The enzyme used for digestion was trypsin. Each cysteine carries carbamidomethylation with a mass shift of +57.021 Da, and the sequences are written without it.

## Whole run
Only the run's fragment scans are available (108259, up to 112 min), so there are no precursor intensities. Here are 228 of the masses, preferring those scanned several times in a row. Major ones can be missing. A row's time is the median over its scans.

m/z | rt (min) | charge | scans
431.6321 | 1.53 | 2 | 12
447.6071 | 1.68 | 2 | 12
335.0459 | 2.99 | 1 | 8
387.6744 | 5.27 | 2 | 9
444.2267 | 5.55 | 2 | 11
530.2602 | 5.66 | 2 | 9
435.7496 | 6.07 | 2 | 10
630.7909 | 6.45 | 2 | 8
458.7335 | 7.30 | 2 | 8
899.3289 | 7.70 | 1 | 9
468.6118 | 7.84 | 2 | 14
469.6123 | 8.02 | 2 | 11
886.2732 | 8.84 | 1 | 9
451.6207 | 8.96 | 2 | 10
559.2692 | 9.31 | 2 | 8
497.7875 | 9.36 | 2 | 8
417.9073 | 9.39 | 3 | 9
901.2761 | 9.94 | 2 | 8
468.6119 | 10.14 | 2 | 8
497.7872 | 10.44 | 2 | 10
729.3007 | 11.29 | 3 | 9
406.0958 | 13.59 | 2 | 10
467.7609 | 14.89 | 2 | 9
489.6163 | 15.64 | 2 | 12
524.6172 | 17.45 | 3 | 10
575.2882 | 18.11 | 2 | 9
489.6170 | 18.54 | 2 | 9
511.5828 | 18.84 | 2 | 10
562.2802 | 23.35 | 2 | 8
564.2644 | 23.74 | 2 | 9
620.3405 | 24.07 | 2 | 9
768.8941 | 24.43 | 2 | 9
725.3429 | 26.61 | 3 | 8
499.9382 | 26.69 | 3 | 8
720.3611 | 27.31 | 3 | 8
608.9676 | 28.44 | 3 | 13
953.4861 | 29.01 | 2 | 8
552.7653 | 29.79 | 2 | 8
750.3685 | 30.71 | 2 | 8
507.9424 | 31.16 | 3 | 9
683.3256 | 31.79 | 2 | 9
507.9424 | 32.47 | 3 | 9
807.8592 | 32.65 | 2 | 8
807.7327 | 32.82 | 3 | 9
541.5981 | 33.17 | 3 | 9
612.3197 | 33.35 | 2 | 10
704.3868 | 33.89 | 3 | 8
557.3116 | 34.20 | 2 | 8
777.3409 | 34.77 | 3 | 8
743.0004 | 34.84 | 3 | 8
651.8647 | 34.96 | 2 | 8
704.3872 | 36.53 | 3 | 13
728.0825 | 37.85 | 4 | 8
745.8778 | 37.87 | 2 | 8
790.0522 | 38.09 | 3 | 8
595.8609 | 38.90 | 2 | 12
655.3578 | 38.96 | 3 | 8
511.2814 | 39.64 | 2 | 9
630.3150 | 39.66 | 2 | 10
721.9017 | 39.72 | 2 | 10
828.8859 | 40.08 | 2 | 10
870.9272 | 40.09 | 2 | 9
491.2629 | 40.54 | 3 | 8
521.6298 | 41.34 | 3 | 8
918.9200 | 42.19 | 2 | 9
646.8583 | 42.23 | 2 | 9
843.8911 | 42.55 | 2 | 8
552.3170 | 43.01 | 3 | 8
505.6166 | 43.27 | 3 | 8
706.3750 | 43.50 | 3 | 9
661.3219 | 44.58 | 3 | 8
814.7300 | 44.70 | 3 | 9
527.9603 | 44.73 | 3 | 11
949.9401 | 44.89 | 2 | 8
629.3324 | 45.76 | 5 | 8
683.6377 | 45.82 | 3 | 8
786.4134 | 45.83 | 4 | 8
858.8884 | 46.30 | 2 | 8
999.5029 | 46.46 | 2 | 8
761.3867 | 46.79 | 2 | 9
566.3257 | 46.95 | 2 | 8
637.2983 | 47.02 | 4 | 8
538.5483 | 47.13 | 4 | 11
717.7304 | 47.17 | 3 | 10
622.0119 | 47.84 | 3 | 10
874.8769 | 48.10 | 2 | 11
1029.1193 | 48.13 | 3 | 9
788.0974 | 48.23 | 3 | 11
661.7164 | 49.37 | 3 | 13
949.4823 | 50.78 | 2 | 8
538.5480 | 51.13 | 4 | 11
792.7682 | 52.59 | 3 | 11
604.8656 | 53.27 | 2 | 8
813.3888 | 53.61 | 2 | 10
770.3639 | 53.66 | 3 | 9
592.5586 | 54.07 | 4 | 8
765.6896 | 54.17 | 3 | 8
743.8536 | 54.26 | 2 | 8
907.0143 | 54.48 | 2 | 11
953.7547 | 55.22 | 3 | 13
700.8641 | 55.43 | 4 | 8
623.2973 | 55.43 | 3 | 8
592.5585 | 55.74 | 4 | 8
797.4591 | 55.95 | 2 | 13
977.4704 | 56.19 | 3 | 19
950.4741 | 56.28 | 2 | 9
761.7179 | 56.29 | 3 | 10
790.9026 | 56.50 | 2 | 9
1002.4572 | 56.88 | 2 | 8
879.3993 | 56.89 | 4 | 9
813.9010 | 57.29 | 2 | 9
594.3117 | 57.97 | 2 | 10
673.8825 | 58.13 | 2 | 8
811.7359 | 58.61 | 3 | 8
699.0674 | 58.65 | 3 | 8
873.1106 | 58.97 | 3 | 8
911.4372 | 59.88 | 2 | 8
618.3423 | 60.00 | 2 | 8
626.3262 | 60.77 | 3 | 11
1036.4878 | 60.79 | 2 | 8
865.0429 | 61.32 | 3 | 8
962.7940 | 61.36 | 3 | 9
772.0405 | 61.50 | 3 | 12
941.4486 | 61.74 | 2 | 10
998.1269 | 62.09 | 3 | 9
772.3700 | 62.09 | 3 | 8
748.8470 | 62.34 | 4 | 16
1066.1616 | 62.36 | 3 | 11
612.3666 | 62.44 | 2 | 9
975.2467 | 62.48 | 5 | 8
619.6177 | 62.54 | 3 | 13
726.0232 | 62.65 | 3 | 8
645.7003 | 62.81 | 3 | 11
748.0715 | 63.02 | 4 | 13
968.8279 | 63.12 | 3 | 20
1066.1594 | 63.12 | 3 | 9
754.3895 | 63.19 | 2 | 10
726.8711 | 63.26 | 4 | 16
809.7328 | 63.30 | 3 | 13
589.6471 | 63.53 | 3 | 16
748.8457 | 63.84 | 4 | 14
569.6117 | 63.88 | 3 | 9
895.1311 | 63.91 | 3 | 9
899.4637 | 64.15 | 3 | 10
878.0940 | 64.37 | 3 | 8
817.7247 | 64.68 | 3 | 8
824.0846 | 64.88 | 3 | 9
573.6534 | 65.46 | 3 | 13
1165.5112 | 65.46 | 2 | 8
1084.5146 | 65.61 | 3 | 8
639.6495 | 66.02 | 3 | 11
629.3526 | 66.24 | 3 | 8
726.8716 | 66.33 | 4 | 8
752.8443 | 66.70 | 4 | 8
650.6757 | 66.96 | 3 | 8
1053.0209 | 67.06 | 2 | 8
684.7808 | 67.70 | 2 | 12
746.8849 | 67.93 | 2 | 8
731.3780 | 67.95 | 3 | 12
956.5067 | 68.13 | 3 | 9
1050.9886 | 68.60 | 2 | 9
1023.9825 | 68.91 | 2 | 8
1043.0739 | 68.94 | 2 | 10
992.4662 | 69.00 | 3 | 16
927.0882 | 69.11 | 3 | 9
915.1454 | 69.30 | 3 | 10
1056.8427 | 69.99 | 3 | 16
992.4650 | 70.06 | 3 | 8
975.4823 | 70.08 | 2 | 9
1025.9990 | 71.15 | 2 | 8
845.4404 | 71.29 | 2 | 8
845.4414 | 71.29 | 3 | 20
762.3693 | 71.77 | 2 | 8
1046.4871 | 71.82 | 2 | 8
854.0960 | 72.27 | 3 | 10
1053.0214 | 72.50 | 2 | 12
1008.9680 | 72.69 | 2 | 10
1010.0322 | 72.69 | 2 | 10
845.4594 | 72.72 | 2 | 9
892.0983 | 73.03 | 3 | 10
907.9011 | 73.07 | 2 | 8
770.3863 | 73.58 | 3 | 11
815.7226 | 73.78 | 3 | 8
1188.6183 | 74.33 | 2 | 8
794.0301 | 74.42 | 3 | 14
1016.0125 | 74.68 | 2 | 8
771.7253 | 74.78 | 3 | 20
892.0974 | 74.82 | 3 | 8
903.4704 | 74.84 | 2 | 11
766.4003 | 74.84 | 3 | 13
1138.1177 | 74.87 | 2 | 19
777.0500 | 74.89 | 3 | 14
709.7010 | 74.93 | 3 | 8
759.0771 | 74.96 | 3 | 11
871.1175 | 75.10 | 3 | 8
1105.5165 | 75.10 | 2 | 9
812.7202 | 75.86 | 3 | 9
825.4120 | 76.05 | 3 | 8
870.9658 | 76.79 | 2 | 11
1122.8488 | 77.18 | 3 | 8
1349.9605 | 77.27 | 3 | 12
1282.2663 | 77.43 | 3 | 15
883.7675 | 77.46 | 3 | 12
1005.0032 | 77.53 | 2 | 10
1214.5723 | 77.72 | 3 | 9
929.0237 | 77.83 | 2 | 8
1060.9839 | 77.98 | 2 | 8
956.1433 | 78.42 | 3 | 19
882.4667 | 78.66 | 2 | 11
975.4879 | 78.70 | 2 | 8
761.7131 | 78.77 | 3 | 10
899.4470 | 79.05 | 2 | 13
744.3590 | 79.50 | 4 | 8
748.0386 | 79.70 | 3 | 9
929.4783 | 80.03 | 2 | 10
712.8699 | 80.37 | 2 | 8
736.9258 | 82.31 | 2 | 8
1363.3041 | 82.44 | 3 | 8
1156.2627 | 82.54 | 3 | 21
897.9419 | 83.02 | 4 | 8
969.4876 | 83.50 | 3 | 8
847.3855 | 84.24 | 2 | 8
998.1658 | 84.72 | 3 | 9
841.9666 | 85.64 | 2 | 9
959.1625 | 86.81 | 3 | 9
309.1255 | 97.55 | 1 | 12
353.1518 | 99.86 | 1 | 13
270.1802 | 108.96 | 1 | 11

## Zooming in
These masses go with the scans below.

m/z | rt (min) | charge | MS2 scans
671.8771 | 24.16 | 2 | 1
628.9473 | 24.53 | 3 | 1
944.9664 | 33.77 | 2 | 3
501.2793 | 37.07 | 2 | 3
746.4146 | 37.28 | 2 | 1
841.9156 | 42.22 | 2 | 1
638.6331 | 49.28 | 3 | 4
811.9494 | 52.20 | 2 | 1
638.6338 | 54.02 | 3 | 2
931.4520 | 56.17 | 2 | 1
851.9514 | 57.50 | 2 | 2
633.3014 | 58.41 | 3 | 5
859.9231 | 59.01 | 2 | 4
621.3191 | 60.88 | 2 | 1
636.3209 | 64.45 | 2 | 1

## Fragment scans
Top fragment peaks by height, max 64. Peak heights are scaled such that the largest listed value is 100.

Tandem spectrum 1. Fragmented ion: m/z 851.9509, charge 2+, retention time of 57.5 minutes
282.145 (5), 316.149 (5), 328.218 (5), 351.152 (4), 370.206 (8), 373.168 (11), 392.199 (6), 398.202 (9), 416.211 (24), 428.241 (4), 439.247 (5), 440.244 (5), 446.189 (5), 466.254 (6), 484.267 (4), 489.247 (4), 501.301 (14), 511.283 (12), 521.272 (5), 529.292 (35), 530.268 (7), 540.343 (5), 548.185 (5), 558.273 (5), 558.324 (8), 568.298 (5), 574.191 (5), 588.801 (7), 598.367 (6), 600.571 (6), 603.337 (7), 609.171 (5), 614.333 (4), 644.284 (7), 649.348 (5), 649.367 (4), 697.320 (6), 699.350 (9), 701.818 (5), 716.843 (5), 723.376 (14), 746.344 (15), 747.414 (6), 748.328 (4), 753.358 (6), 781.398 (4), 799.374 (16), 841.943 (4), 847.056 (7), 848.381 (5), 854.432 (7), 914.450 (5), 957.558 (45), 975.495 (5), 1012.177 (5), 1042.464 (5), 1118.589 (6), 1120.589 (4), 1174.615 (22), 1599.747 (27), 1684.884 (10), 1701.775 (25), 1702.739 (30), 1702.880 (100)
Ion assignments:
747.414 → y7
957.558 → y9 +PI
1174.615 → y11 +GC
723.376 → y14^2 +SAL
416.211 → b5
529.292 → b6 +L
746.344 → b8 +GC
501.301 → y5-H2O
398.202 → b5-H2O
511.283 → b6-H2O
568.298 → b7-H2O
1702.880 → precursor
Assignment: GLSSALGCPIVETSALK (confidence 0.90)

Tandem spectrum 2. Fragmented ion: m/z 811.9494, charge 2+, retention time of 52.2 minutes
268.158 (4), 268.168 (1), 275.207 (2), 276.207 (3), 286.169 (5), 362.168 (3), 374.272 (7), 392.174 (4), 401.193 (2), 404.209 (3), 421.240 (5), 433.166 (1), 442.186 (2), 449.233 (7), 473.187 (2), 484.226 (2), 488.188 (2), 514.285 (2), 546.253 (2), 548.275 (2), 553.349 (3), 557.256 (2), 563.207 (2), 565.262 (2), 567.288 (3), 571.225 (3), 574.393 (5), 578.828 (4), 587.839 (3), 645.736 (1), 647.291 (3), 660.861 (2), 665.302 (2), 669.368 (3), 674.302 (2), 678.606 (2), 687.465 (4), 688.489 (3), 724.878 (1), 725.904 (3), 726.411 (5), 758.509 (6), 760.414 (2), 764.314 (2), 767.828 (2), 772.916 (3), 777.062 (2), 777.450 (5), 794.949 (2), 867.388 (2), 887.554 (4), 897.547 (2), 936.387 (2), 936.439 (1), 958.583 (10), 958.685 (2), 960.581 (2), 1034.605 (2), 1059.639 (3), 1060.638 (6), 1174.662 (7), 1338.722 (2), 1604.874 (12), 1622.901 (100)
Ion assignments:
275.207 → y2 +KK
374.272 → y3 +V
574.393 → y5 +SL
687.465 → y6 +I
758.509 → y7 +A
887.554 → y8 +E
958.583 → y9 +A
1059.639 → y10 +T
1174.662 → y11 +D
587.839 → y11^2
669.368 → y12^2 +Y
725.904 → y13^2 +L
449.233 → b4
665.302 → b6 +DT
936.439 → b9 +AEA
578.828 → y11-H2O^2
660.861 → y12-NH3^2
268.168 → b3-H2O
546.253 → b5-H2O
647.291 → b6-H2O
421.240 → a4
1622.901 → precursor
726.411 → y13^2 iso1
Assignment: ATLYDTAEAISLVKK (confidence 0.99)

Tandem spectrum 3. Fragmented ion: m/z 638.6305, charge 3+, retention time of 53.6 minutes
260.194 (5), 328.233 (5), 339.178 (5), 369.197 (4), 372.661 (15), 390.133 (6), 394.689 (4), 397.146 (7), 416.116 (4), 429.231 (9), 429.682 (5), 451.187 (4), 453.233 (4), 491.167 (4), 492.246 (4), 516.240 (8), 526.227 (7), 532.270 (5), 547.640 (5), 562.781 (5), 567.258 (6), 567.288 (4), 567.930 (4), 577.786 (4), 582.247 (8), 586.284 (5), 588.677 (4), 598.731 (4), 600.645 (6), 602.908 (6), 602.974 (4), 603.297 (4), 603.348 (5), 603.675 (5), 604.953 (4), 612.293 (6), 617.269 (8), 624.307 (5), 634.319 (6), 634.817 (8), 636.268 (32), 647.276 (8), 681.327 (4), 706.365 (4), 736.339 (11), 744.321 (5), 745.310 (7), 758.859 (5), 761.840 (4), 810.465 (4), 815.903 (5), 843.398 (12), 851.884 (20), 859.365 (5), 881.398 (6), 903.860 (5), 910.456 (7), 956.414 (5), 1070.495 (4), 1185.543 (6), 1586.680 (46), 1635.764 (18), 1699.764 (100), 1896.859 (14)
Ion assignments:
369.197 → y3 +GHR
516.240 → y4 +M(+15.99)
647.276 → y5 +M
744.321 → y6 +P
372.661 → y6^2
429.682 → y7^2 +N
636.268 → y10^2 +HEF
736.339 → y12^2 +SL
1586.680 → y13 +D
1699.764 → y14 +I
567.258 → y14^3
604.953 → y15^3 +I
634.319 → b11^2
1635.764 → y14-CH4SO
429.231 → internal IIDS
634.817 → b11^2 iso1
Assignment: TIIDSLHEFNPMM(+15.99)GHR (confidence 0.75); alternatively TIIDSLHEFNPM(+15.99)MGHR (confidence 0.20)
Localization is not certain.

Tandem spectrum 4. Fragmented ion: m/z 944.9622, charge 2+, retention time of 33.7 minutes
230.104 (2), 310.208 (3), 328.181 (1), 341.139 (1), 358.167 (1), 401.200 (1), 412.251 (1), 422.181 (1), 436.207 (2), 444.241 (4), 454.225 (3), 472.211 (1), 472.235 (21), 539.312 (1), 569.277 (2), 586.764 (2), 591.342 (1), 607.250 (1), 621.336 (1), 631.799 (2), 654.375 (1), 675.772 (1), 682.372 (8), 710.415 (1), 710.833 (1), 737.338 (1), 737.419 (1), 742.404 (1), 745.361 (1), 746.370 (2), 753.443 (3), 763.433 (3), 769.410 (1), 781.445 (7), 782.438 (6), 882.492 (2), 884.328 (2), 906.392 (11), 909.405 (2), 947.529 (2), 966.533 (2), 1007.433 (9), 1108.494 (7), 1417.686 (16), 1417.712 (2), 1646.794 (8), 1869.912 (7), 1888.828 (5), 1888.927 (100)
Ion assignments:
906.392 → y8
1007.433 → y9 +T
1108.494 → y10 +T
1417.712 → y13 +PLV
1646.794 → y16 +TGA
401.200 → b4
472.235 → b5 +A
682.372 → b7 +PL
781.445 → b8 +V
882.492 → b9 +T
454.225 → b5-H2O
763.433 → b8-H2O
444.241 → a5
654.375 → a7
753.443 → a8
1888.927 → precursor
310.208 → internal PLV
Assignment: LETGAPLVTTPEGTTNCK (confidence 0.45); alternatively LETGAPIVTTPEGTTNCK (confidence 0.45)
The sequence fits with Ile and with Leu.

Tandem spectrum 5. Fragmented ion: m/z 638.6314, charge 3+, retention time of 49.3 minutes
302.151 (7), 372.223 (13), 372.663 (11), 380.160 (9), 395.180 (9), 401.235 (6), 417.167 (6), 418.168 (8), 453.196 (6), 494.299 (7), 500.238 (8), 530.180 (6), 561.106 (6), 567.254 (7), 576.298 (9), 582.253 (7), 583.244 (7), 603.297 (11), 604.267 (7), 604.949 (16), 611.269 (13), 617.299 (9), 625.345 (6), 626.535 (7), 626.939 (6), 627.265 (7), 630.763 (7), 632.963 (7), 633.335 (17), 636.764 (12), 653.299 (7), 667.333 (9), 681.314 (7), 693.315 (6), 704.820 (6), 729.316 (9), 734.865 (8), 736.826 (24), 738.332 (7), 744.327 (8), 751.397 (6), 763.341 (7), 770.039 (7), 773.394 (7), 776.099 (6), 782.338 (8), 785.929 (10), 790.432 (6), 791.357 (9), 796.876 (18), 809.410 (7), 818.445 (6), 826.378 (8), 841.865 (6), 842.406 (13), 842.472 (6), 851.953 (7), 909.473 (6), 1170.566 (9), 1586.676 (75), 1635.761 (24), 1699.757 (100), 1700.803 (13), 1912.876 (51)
Ion assignments:
500.238 → y4
744.327 → y6 +PM(+15.99)
372.663 → y6^2
1586.676 → y13
1699.757 → y14 +I
567.254 → y14^3
604.949 → y15^3 +I
909.473 → b8
1170.566 → b10 +FN
627.265 → y10-H2O^2
1635.761 → y14-CH4SO
841.865 → y14-NH3^2
625.345 → b6-H2O
617.299 → precursor-CH4SO^3
632.963 → precursor-NH3^3
Assignment: TIIDSLHEFNPM(+15.99)MGHR (confidence 0.85); alternatively other (confidence 0.15)

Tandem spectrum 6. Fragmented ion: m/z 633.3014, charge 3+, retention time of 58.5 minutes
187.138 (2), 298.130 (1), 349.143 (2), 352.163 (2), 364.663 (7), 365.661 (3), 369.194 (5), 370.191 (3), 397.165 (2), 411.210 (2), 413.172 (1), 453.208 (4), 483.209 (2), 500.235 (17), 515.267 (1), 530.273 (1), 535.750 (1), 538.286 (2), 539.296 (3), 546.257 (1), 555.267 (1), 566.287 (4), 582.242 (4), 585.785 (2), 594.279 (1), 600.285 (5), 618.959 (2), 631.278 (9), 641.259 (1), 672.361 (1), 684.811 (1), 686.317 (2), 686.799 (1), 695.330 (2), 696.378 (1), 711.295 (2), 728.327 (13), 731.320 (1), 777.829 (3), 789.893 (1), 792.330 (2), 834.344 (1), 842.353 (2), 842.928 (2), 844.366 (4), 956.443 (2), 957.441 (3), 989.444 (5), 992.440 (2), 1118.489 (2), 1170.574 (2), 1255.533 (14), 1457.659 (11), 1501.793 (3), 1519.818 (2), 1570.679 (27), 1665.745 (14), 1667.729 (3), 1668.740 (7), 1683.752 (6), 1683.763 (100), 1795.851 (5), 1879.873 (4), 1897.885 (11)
Compared with scan 5, this peptide measures about 15.99 Da lighter. The peaks in common include that scan's b10 and y4. Moved by the same mass, divided by the ion's charge: that scan's y6 to 728.327, y6^2 to 364.663, y13 to 1570.679, y14 to 1683.763.
Ion assignments:
369.194 → y3 +GHR
500.235 → y4 +M
631.278 → y5 +M
728.327 → y6 +P
364.663 → y6^2
842.353 → y7 +N
989.444 → y8 +F
1118.489 → y9 +E
1255.533 → y10 +H
684.811 → y11^2 +L
1570.679 → y13 +DS
1683.763 → y14 +I
530.273 → b5
1170.574 → b10
585.785 → b10^2
352.163 → y3-NH3
483.209 → y4-NH3
711.295 → y6-NH3
413.172 → y7-NH3^2
1665.745 → y14-H2O
1897.885 → precursor
453.208 → internal DSLH
Assignment: TIIDSLHEFNPMMGHR (confidence 0.99)

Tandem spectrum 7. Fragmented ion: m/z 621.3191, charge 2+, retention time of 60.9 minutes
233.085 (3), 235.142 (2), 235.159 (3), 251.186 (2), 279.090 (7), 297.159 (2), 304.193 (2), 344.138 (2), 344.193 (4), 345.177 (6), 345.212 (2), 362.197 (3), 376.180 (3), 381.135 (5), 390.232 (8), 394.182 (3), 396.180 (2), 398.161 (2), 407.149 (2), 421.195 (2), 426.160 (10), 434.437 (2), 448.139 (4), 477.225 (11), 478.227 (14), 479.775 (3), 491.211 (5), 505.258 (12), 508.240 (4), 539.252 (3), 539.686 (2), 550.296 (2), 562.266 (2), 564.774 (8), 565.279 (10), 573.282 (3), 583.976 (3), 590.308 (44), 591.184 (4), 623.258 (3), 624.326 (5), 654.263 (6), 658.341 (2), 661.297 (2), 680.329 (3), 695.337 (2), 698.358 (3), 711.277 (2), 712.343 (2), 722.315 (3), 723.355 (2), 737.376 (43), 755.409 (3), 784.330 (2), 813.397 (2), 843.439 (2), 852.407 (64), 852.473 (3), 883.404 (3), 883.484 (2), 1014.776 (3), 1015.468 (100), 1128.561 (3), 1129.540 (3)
Ion assignments:
362.197 → y3 +QSK
477.225 → y4 +D
590.308 → y5 +L
737.376 → y6 +F
852.407 → y7 +D
1015.468 → y8 +Y
508.240 → y8^2
1128.561 → y9 +L
564.774 → y9^2
390.232 → b3 +ILY
505.258 → b4 +D
344.193 → y3-H2O
345.177 → y3-NH3
573.282 → y5-NH3
376.180 → internal DFL
426.160 → internal YDF
491.211 → internal DFLD
565.279 → y9^2 iso1
Assignment: ILYDFLDQSK (confidence 0.99)

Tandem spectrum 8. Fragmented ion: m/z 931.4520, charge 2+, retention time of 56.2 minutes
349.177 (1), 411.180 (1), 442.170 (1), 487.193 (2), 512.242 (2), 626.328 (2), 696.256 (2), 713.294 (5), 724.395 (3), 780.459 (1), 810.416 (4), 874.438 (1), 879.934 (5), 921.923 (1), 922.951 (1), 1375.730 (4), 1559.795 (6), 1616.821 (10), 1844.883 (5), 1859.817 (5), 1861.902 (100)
Ion assignments:
349.177 → y3 +SSR
512.242 → y4 +Y
724.395 → y6 +VL
1375.730 → y12
1559.795 → y14 +P(+15.99)A
1616.821 → y15 +G
874.438 → y16^2 +M
487.193 → b5
713.294 → b7 +PE
696.256 → b7-NH3
922.951 → precursor-NH3^2
1861.902 → precursor
Assignment: NMGP(+15.99)APEPNLTVLYSSR (confidence 0.75); alternatively NM(+15.99)GPAPEPNLTVLYSSR (confidence 0.20)
Localization is not certain.

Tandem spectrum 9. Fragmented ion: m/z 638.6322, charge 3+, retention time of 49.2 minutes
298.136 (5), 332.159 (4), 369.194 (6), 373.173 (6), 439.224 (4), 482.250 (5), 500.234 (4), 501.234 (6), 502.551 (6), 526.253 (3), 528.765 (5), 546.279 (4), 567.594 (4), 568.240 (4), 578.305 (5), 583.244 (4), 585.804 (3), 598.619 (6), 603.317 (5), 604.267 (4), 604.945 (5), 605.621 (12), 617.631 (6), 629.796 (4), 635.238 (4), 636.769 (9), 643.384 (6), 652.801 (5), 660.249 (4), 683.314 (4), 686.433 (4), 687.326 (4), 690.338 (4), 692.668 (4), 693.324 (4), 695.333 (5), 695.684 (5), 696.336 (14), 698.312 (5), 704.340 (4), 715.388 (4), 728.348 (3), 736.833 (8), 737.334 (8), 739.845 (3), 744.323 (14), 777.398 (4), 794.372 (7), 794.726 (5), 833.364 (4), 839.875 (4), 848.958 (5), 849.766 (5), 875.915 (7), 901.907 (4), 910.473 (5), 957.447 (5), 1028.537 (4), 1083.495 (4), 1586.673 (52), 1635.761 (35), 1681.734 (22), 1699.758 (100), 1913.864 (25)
Same precursor as scan 5 and at about the same time. The peaks in common include that scan's y4, y6, y13 and y14.
Ion assignments:
369.194 → y3 +GHR
500.234 → y4 +M
744.323 → y6 +PM(+15.99)
1586.673 → y13
1699.758 → y14 +I
528.765 → b9^2
585.804 → b10^2 +N
794.372 → y7-CH4SO
1635.761 → y14-CH4SO
1681.734 → y14-H2O
957.447 → precursor^2
Assignment: TIIDSLHEFNPM(+15.99)MGHR (confidence 0.65); alternatively other (confidence 0.35)

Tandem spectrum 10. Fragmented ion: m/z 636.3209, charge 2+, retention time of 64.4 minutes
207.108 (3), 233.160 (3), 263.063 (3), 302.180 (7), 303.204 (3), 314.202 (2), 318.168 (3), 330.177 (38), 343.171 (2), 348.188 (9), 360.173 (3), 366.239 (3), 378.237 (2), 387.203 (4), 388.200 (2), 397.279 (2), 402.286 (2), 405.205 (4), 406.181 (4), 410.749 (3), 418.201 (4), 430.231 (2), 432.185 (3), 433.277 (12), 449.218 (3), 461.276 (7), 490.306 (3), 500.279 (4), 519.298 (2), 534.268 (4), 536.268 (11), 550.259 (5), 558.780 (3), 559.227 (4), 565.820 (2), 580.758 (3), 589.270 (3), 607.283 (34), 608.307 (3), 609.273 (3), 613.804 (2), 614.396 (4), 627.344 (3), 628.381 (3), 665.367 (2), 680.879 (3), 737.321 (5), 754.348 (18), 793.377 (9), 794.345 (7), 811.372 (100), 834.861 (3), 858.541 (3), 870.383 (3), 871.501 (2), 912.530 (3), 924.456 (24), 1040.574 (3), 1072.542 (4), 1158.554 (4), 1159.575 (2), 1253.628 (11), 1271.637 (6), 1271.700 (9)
Ion assignments:
449.218 → y4
550.259 → y5 +T
607.283 → y6 +G
754.348 → y7 +F
811.372 → y8 +G
924.456 → y9 +L
536.268 → y10^2 +F
1158.554 → y11 +S
348.188 → b3 +LSF
461.276 → b4 +L
665.367 → b6 +GF
432.185 → y4-NH3
589.270 → y6-H2O
737.321 → y7-NH3
793.377 → y8-H2O
794.345 → y8-NH3
330.177 → b3-H2O
500.279 → b5-H2O
433.277 → a4
1271.637 → precursor
Assignment: LSFLGFGTMNGK (confidence 0.99)

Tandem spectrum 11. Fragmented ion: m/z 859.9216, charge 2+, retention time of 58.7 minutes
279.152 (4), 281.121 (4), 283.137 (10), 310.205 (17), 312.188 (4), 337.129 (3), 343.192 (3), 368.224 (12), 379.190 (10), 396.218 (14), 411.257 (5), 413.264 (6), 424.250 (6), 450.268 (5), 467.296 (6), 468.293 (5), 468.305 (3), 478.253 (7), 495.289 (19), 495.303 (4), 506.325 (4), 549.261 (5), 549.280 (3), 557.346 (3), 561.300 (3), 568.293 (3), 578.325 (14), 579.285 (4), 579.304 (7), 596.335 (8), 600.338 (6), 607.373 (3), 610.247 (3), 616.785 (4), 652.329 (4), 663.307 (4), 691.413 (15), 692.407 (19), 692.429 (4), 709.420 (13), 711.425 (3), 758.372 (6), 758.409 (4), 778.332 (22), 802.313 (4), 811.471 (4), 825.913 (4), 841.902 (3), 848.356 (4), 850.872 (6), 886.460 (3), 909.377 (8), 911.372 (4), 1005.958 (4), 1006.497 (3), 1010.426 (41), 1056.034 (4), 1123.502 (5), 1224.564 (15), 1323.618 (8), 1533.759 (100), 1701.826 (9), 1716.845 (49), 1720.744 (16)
Ion assignments:
549.261 → y5
663.307 → y6 +N
778.332 → y7 +D
909.377 → y8 +M
1010.426 → y9 +T
1123.502 → y10 +I
1323.618 → y12 +VT
1533.759 → y14 +PI
283.137 → b3 +ANP
396.218 → b4 +I
495.289 → b5 +V
596.335 → b6 +T
709.420 → b7 +I
758.372 → y14-H2O^2
379.190 → b4-NH3
578.325 → b6-H2O
579.304 → b6-NH3
691.413 → b7-H2O
368.224 → a4
467.296 → a5
411.257 → internal PIVT
424.250 → internal NPIV
Assignment: ANPIVTITMDNGDVMK (confidence 0.99)

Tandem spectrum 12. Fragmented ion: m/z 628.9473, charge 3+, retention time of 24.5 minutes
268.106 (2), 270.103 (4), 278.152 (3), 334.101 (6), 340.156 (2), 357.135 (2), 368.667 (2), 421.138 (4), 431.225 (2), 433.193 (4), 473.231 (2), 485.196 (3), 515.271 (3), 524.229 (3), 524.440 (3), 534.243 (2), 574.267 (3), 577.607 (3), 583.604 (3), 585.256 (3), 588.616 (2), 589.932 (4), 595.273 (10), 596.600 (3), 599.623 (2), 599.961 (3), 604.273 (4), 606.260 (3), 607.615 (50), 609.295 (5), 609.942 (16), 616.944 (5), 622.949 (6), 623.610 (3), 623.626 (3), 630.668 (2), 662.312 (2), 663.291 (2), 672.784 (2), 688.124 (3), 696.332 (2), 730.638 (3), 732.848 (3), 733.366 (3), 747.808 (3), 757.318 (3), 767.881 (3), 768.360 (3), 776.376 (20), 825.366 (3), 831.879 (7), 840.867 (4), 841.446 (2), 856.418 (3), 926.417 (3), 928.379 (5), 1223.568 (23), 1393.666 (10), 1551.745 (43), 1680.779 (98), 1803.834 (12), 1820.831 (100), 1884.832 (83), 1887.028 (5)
Ion assignments:
278.152 → y2 +MK
856.418 → y7
1223.568 → y10 +HET
1393.666 → y12 +GI
732.848 → y13^2 +A
1551.745 → y14 +S
776.376 → y14^2
1680.779 → y15 +E
609.942 → y16^3 +M(+15.99)
334.101 → b3 +GM(+15.99)E
421.138 → b4 +S
928.379 → b9
747.808 → b14^2
831.879 → y15-H2O^2
485.196 → b6-CH4SO
607.615 → precursor-CH4SO^3
622.949 → precursor-H2O^3
1884.832 → precursor
Assignment: GM(+15.99)ESAGIHETTYNSIMK (confidence 0.99)

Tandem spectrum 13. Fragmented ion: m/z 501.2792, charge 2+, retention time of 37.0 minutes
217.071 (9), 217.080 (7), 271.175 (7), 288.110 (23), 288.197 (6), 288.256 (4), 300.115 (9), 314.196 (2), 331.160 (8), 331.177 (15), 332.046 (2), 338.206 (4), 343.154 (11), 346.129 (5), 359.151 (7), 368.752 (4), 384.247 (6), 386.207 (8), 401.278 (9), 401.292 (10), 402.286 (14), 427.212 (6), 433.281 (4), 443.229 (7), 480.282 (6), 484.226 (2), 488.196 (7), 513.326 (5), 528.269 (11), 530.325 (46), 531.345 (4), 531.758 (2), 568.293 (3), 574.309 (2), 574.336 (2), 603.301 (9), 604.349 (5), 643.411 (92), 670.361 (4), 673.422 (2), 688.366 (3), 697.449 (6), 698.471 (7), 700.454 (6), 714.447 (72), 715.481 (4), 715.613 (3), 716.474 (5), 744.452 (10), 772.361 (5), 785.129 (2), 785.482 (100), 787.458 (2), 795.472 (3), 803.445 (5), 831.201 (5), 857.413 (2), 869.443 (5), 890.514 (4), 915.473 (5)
Ion assignments:
288.197 → y2 +IR
401.292 → y3 +L
530.325 → y4 +E
643.411 → y5 +L
714.447 → y6 +A
785.482 → y7 +A
217.080 → b2 +SE
359.151 → b4 +AA
271.175 → y2-NH3
331.160 → a4
Assignment: SEAALELIR (confidence 0.99)

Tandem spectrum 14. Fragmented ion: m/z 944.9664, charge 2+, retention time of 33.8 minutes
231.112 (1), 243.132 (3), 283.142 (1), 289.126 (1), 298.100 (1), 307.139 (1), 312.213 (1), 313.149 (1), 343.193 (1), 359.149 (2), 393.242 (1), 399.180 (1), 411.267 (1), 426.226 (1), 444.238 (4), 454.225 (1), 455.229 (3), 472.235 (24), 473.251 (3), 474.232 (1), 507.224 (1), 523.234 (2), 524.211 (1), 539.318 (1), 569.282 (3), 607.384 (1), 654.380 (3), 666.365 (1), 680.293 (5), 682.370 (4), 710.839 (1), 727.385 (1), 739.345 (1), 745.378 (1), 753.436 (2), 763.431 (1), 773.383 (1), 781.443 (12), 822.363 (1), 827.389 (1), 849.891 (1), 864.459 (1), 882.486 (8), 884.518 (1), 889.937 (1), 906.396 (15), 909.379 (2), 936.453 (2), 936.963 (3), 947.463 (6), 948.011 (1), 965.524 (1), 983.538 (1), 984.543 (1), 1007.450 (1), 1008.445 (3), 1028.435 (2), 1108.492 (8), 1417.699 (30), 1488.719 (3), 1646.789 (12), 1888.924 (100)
Ion assignments:
307.139 → y2 +CK
680.293 → y6
906.396 → y8 +PE
1007.450 → y9 +T
1108.492 → y10 +T
1417.699 → y13 +PLV
1488.719 → y14 +A
773.383 → y15^2 +G
1646.789 → y16 +T
243.132 → b2 +LE
472.235 → b5 +TGA
569.282 → b6 +P
682.370 → b7 +L
781.443 → b8 +V
882.486 → b9 +T
983.538 → b10 +T
454.225 → b5-H2O
763.431 → b8-H2O
864.459 → b9-H2O
965.524 → b10-H2O
654.380 → a7
936.453 → precursor-NH3^2
1888.924 → precursor
936.963 → precursor-NH3^2 iso1
984.543 → b10 iso1
Assignment: LETGAPLVTTPEGTTNCK (confidence 0.50); alternatively LETGAPIVTTPEGTTNCK (confidence 0.50)
The sequence fits with Ile and with Leu.

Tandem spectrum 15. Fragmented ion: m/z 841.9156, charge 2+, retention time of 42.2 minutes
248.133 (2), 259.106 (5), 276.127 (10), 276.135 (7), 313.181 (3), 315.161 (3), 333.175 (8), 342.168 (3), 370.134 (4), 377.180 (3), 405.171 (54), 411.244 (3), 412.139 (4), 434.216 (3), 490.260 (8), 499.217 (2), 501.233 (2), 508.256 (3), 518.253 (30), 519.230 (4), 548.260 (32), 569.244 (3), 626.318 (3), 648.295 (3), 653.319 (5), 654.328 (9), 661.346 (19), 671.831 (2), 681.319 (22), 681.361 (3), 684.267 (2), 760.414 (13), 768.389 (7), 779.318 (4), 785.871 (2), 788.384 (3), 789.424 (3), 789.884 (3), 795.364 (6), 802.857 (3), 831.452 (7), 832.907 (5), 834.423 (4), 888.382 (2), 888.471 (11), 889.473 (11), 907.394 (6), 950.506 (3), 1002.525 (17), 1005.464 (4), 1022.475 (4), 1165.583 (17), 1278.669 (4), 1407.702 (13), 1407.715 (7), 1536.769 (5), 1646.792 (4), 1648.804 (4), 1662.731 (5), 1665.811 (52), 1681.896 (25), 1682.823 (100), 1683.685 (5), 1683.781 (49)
Ion assignments:
333.175 → y3 +GEK
434.216 → y4 +T
548.260 → y5 +N
661.346 → y6 +I
760.414 → y7 +V
831.452 → y8 +A
888.471 → y9 +G
1002.525 → y10 +N
1165.583 → y11 +Y
1278.669 → y12 +L
1407.715 → y13 +E
768.389 → y14^2 +Q
276.135 → b2 +FQ
405.171 → b3 +E
518.253 → b4 +L
681.319 → b5 +Y
795.364 → b6 +N
1022.475 → b9 +GAV
1407.702 → b13
315.161 → y3-H2O
259.106 → b2-NH3
501.233 → b4-NH3
1005.464 → b9-NH3
248.133 → a2
377.180 → a3
490.260 → a4
832.907 → precursor-H2O^2
1682.823 → precursor
889.473 → y9 iso1
Assignment: FQELYNGAVINTGEK (confidence 0.99)

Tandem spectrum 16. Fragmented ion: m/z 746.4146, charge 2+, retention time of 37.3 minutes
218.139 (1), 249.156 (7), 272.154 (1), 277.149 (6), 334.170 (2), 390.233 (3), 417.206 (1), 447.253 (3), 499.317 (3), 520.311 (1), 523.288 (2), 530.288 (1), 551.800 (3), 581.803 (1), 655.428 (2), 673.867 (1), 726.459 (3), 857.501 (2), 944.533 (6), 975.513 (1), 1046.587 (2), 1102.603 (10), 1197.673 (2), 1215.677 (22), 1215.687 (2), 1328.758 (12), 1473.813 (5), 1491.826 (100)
Ion assignments:
499.317 → y5
655.428 → y6 +R
726.459 → y7 +A
857.501 → y8 +M
944.533 → y9 +S
523.288 → y10^2 +T
1102.603 → y11 +G
551.800 → y11^2
1215.687 → y12 +L
1328.758 → y13 +L
277.149 → b2 +YL
390.233 → b3 +L
447.253 → b4 +G
1197.673 → y12-H2O
530.288 → b5-H2O
975.513 → b9-H2O
249.156 → a2
1491.826 → precursor
Assignment: YLLGTSMARPAIAK (confidence 0.99)

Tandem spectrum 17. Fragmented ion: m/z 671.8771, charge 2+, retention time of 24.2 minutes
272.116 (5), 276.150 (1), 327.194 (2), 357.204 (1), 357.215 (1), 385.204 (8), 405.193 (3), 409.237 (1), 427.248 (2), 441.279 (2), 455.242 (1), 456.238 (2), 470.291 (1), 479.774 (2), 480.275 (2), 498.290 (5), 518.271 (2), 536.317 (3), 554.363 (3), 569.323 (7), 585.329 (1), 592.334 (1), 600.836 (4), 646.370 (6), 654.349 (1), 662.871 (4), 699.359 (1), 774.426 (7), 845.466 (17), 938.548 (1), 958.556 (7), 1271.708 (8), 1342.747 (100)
Ion assignments:
276.150 → y2 +EK
405.193 → y3 +E
518.271 → y4 +L
646.370 → y5 +K
774.426 → y6 +Q
845.466 → y7 +A
958.556 → y8 +L
479.774 → y8^2
536.317 → y9^2 +L
600.836 → y10^2 +E
1271.708 → y11 +A
272.116 → b3 +AAE
385.204 → b4 +L
498.290 → b5 +L
569.323 → b6 +A
938.548 → b9 +QKL
592.334 → y10-NH3^2
480.275 → b5-H2O
470.291 → a5
662.871 → precursor-H2O^2
1342.747 → precursor
427.248 → internal AELL
441.279 → internal LAQK
Assignment: AAELLAQKLEEK (confidence 0.99)

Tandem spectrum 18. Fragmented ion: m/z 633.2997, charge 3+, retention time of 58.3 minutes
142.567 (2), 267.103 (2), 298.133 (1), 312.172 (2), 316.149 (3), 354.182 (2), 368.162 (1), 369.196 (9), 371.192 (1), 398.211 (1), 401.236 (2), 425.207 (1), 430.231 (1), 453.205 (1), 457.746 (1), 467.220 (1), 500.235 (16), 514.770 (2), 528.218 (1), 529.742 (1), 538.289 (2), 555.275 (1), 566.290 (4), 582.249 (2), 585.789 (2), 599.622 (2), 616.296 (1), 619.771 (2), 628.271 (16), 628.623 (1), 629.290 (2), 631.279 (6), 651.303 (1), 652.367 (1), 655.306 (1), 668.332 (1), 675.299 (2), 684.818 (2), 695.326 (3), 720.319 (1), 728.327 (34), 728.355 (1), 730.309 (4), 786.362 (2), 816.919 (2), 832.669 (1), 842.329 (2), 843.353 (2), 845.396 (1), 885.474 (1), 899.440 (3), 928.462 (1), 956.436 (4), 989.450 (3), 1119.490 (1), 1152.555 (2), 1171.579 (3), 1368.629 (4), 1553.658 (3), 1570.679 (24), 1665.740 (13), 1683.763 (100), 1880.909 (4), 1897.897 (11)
Same precursor as scan 6 and at about the same time. Shared peaks include that scan's y3, y4, y5, y6, y8, y11^2, y13 and y14.
Ion assignments:
312.172 → y2 +HR
369.196 → y3 +G
500.235 → y4 +M
631.279 → y5 +M
316.149 → y5^2
728.327 → y6 +P
989.450 → y8 +FN
628.271 → y10^2 +HE
1368.629 → y11 +L
684.818 → y11^2
1570.679 → y13 +DS
1683.763 → y14 +I
599.622 → y15^3 +I
585.789 → b10^2
619.771 → y10-NH3^2
1553.658 → y13-NH3
1665.740 → y14-H2O
1152.555 → b10-H2O
1897.897 → precursor
453.205 → internal DSLH
467.220 → internal SLHE
528.218 → internal HEFN
Assignment: TIIDSLHEFNPMMGHR (confidence 0.99)

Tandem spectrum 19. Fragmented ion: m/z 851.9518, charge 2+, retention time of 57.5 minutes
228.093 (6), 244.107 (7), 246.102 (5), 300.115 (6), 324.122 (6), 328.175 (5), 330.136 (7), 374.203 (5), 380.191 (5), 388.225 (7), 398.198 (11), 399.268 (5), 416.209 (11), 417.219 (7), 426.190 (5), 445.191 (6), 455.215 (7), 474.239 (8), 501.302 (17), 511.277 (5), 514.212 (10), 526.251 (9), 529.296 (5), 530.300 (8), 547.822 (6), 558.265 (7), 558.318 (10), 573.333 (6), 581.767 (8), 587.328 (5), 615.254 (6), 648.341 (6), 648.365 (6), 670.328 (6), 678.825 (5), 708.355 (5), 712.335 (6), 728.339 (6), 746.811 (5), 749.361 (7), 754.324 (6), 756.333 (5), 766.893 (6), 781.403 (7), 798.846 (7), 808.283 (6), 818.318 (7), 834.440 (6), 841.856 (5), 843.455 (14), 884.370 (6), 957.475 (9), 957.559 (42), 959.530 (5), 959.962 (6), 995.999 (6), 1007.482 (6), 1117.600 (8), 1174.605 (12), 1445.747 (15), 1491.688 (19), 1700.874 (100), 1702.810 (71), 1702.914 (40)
Same precursor as scan 1 and at about the same time. The peaks in common include that scan's b5, b6, y9 and y11.
Ion assignments:
648.365 → y6
957.559 → y9 +PIV
1117.600 → y10 +C
1174.605 → y11 +G
1445.747 → y14 +SAL
766.893 → y15^2 +S
416.209 → b5
529.296 → b6 +L
501.302 → y5-H2O
398.198 → b5-H2O
511.277 → b6-H2O
728.339 → b8-H2O
843.455 → precursor-NH3^2
Assignment: GLSSALGCPIVETSALK (confidence 0.90)

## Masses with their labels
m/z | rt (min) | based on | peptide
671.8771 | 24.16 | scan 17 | AAELLAQKLEEK
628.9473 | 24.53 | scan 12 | GM(+15.99)ESAGIHETTYNSIMK
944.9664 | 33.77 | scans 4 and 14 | LETGAPLVTTPEGTTNCK (I or L uncertain)
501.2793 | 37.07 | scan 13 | SEAALELIR
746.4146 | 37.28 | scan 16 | YLLGTSMARPAIAK
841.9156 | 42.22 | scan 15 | FQELYNGAVINTGEK
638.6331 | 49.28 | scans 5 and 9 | TIIDSLHEFNPM(+15.99)MGHR
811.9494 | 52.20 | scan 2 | ATLYDTAEAISLVKK
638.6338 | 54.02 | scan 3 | TIIDSLHEFNPMM(+15.99)GHR (site uncertain)
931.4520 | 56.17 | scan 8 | NMGP(+15.99)APEPNLTVLYSSR (site uncertain)
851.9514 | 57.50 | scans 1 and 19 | GLSSALGCPIVETSALK
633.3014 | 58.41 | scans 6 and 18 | TIIDSLHEFNPMMGHR
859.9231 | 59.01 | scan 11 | ANPIVTITMDNGDVMK
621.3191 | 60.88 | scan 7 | ILYDFLDQSK
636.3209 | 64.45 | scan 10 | LSFLGFGTMNGK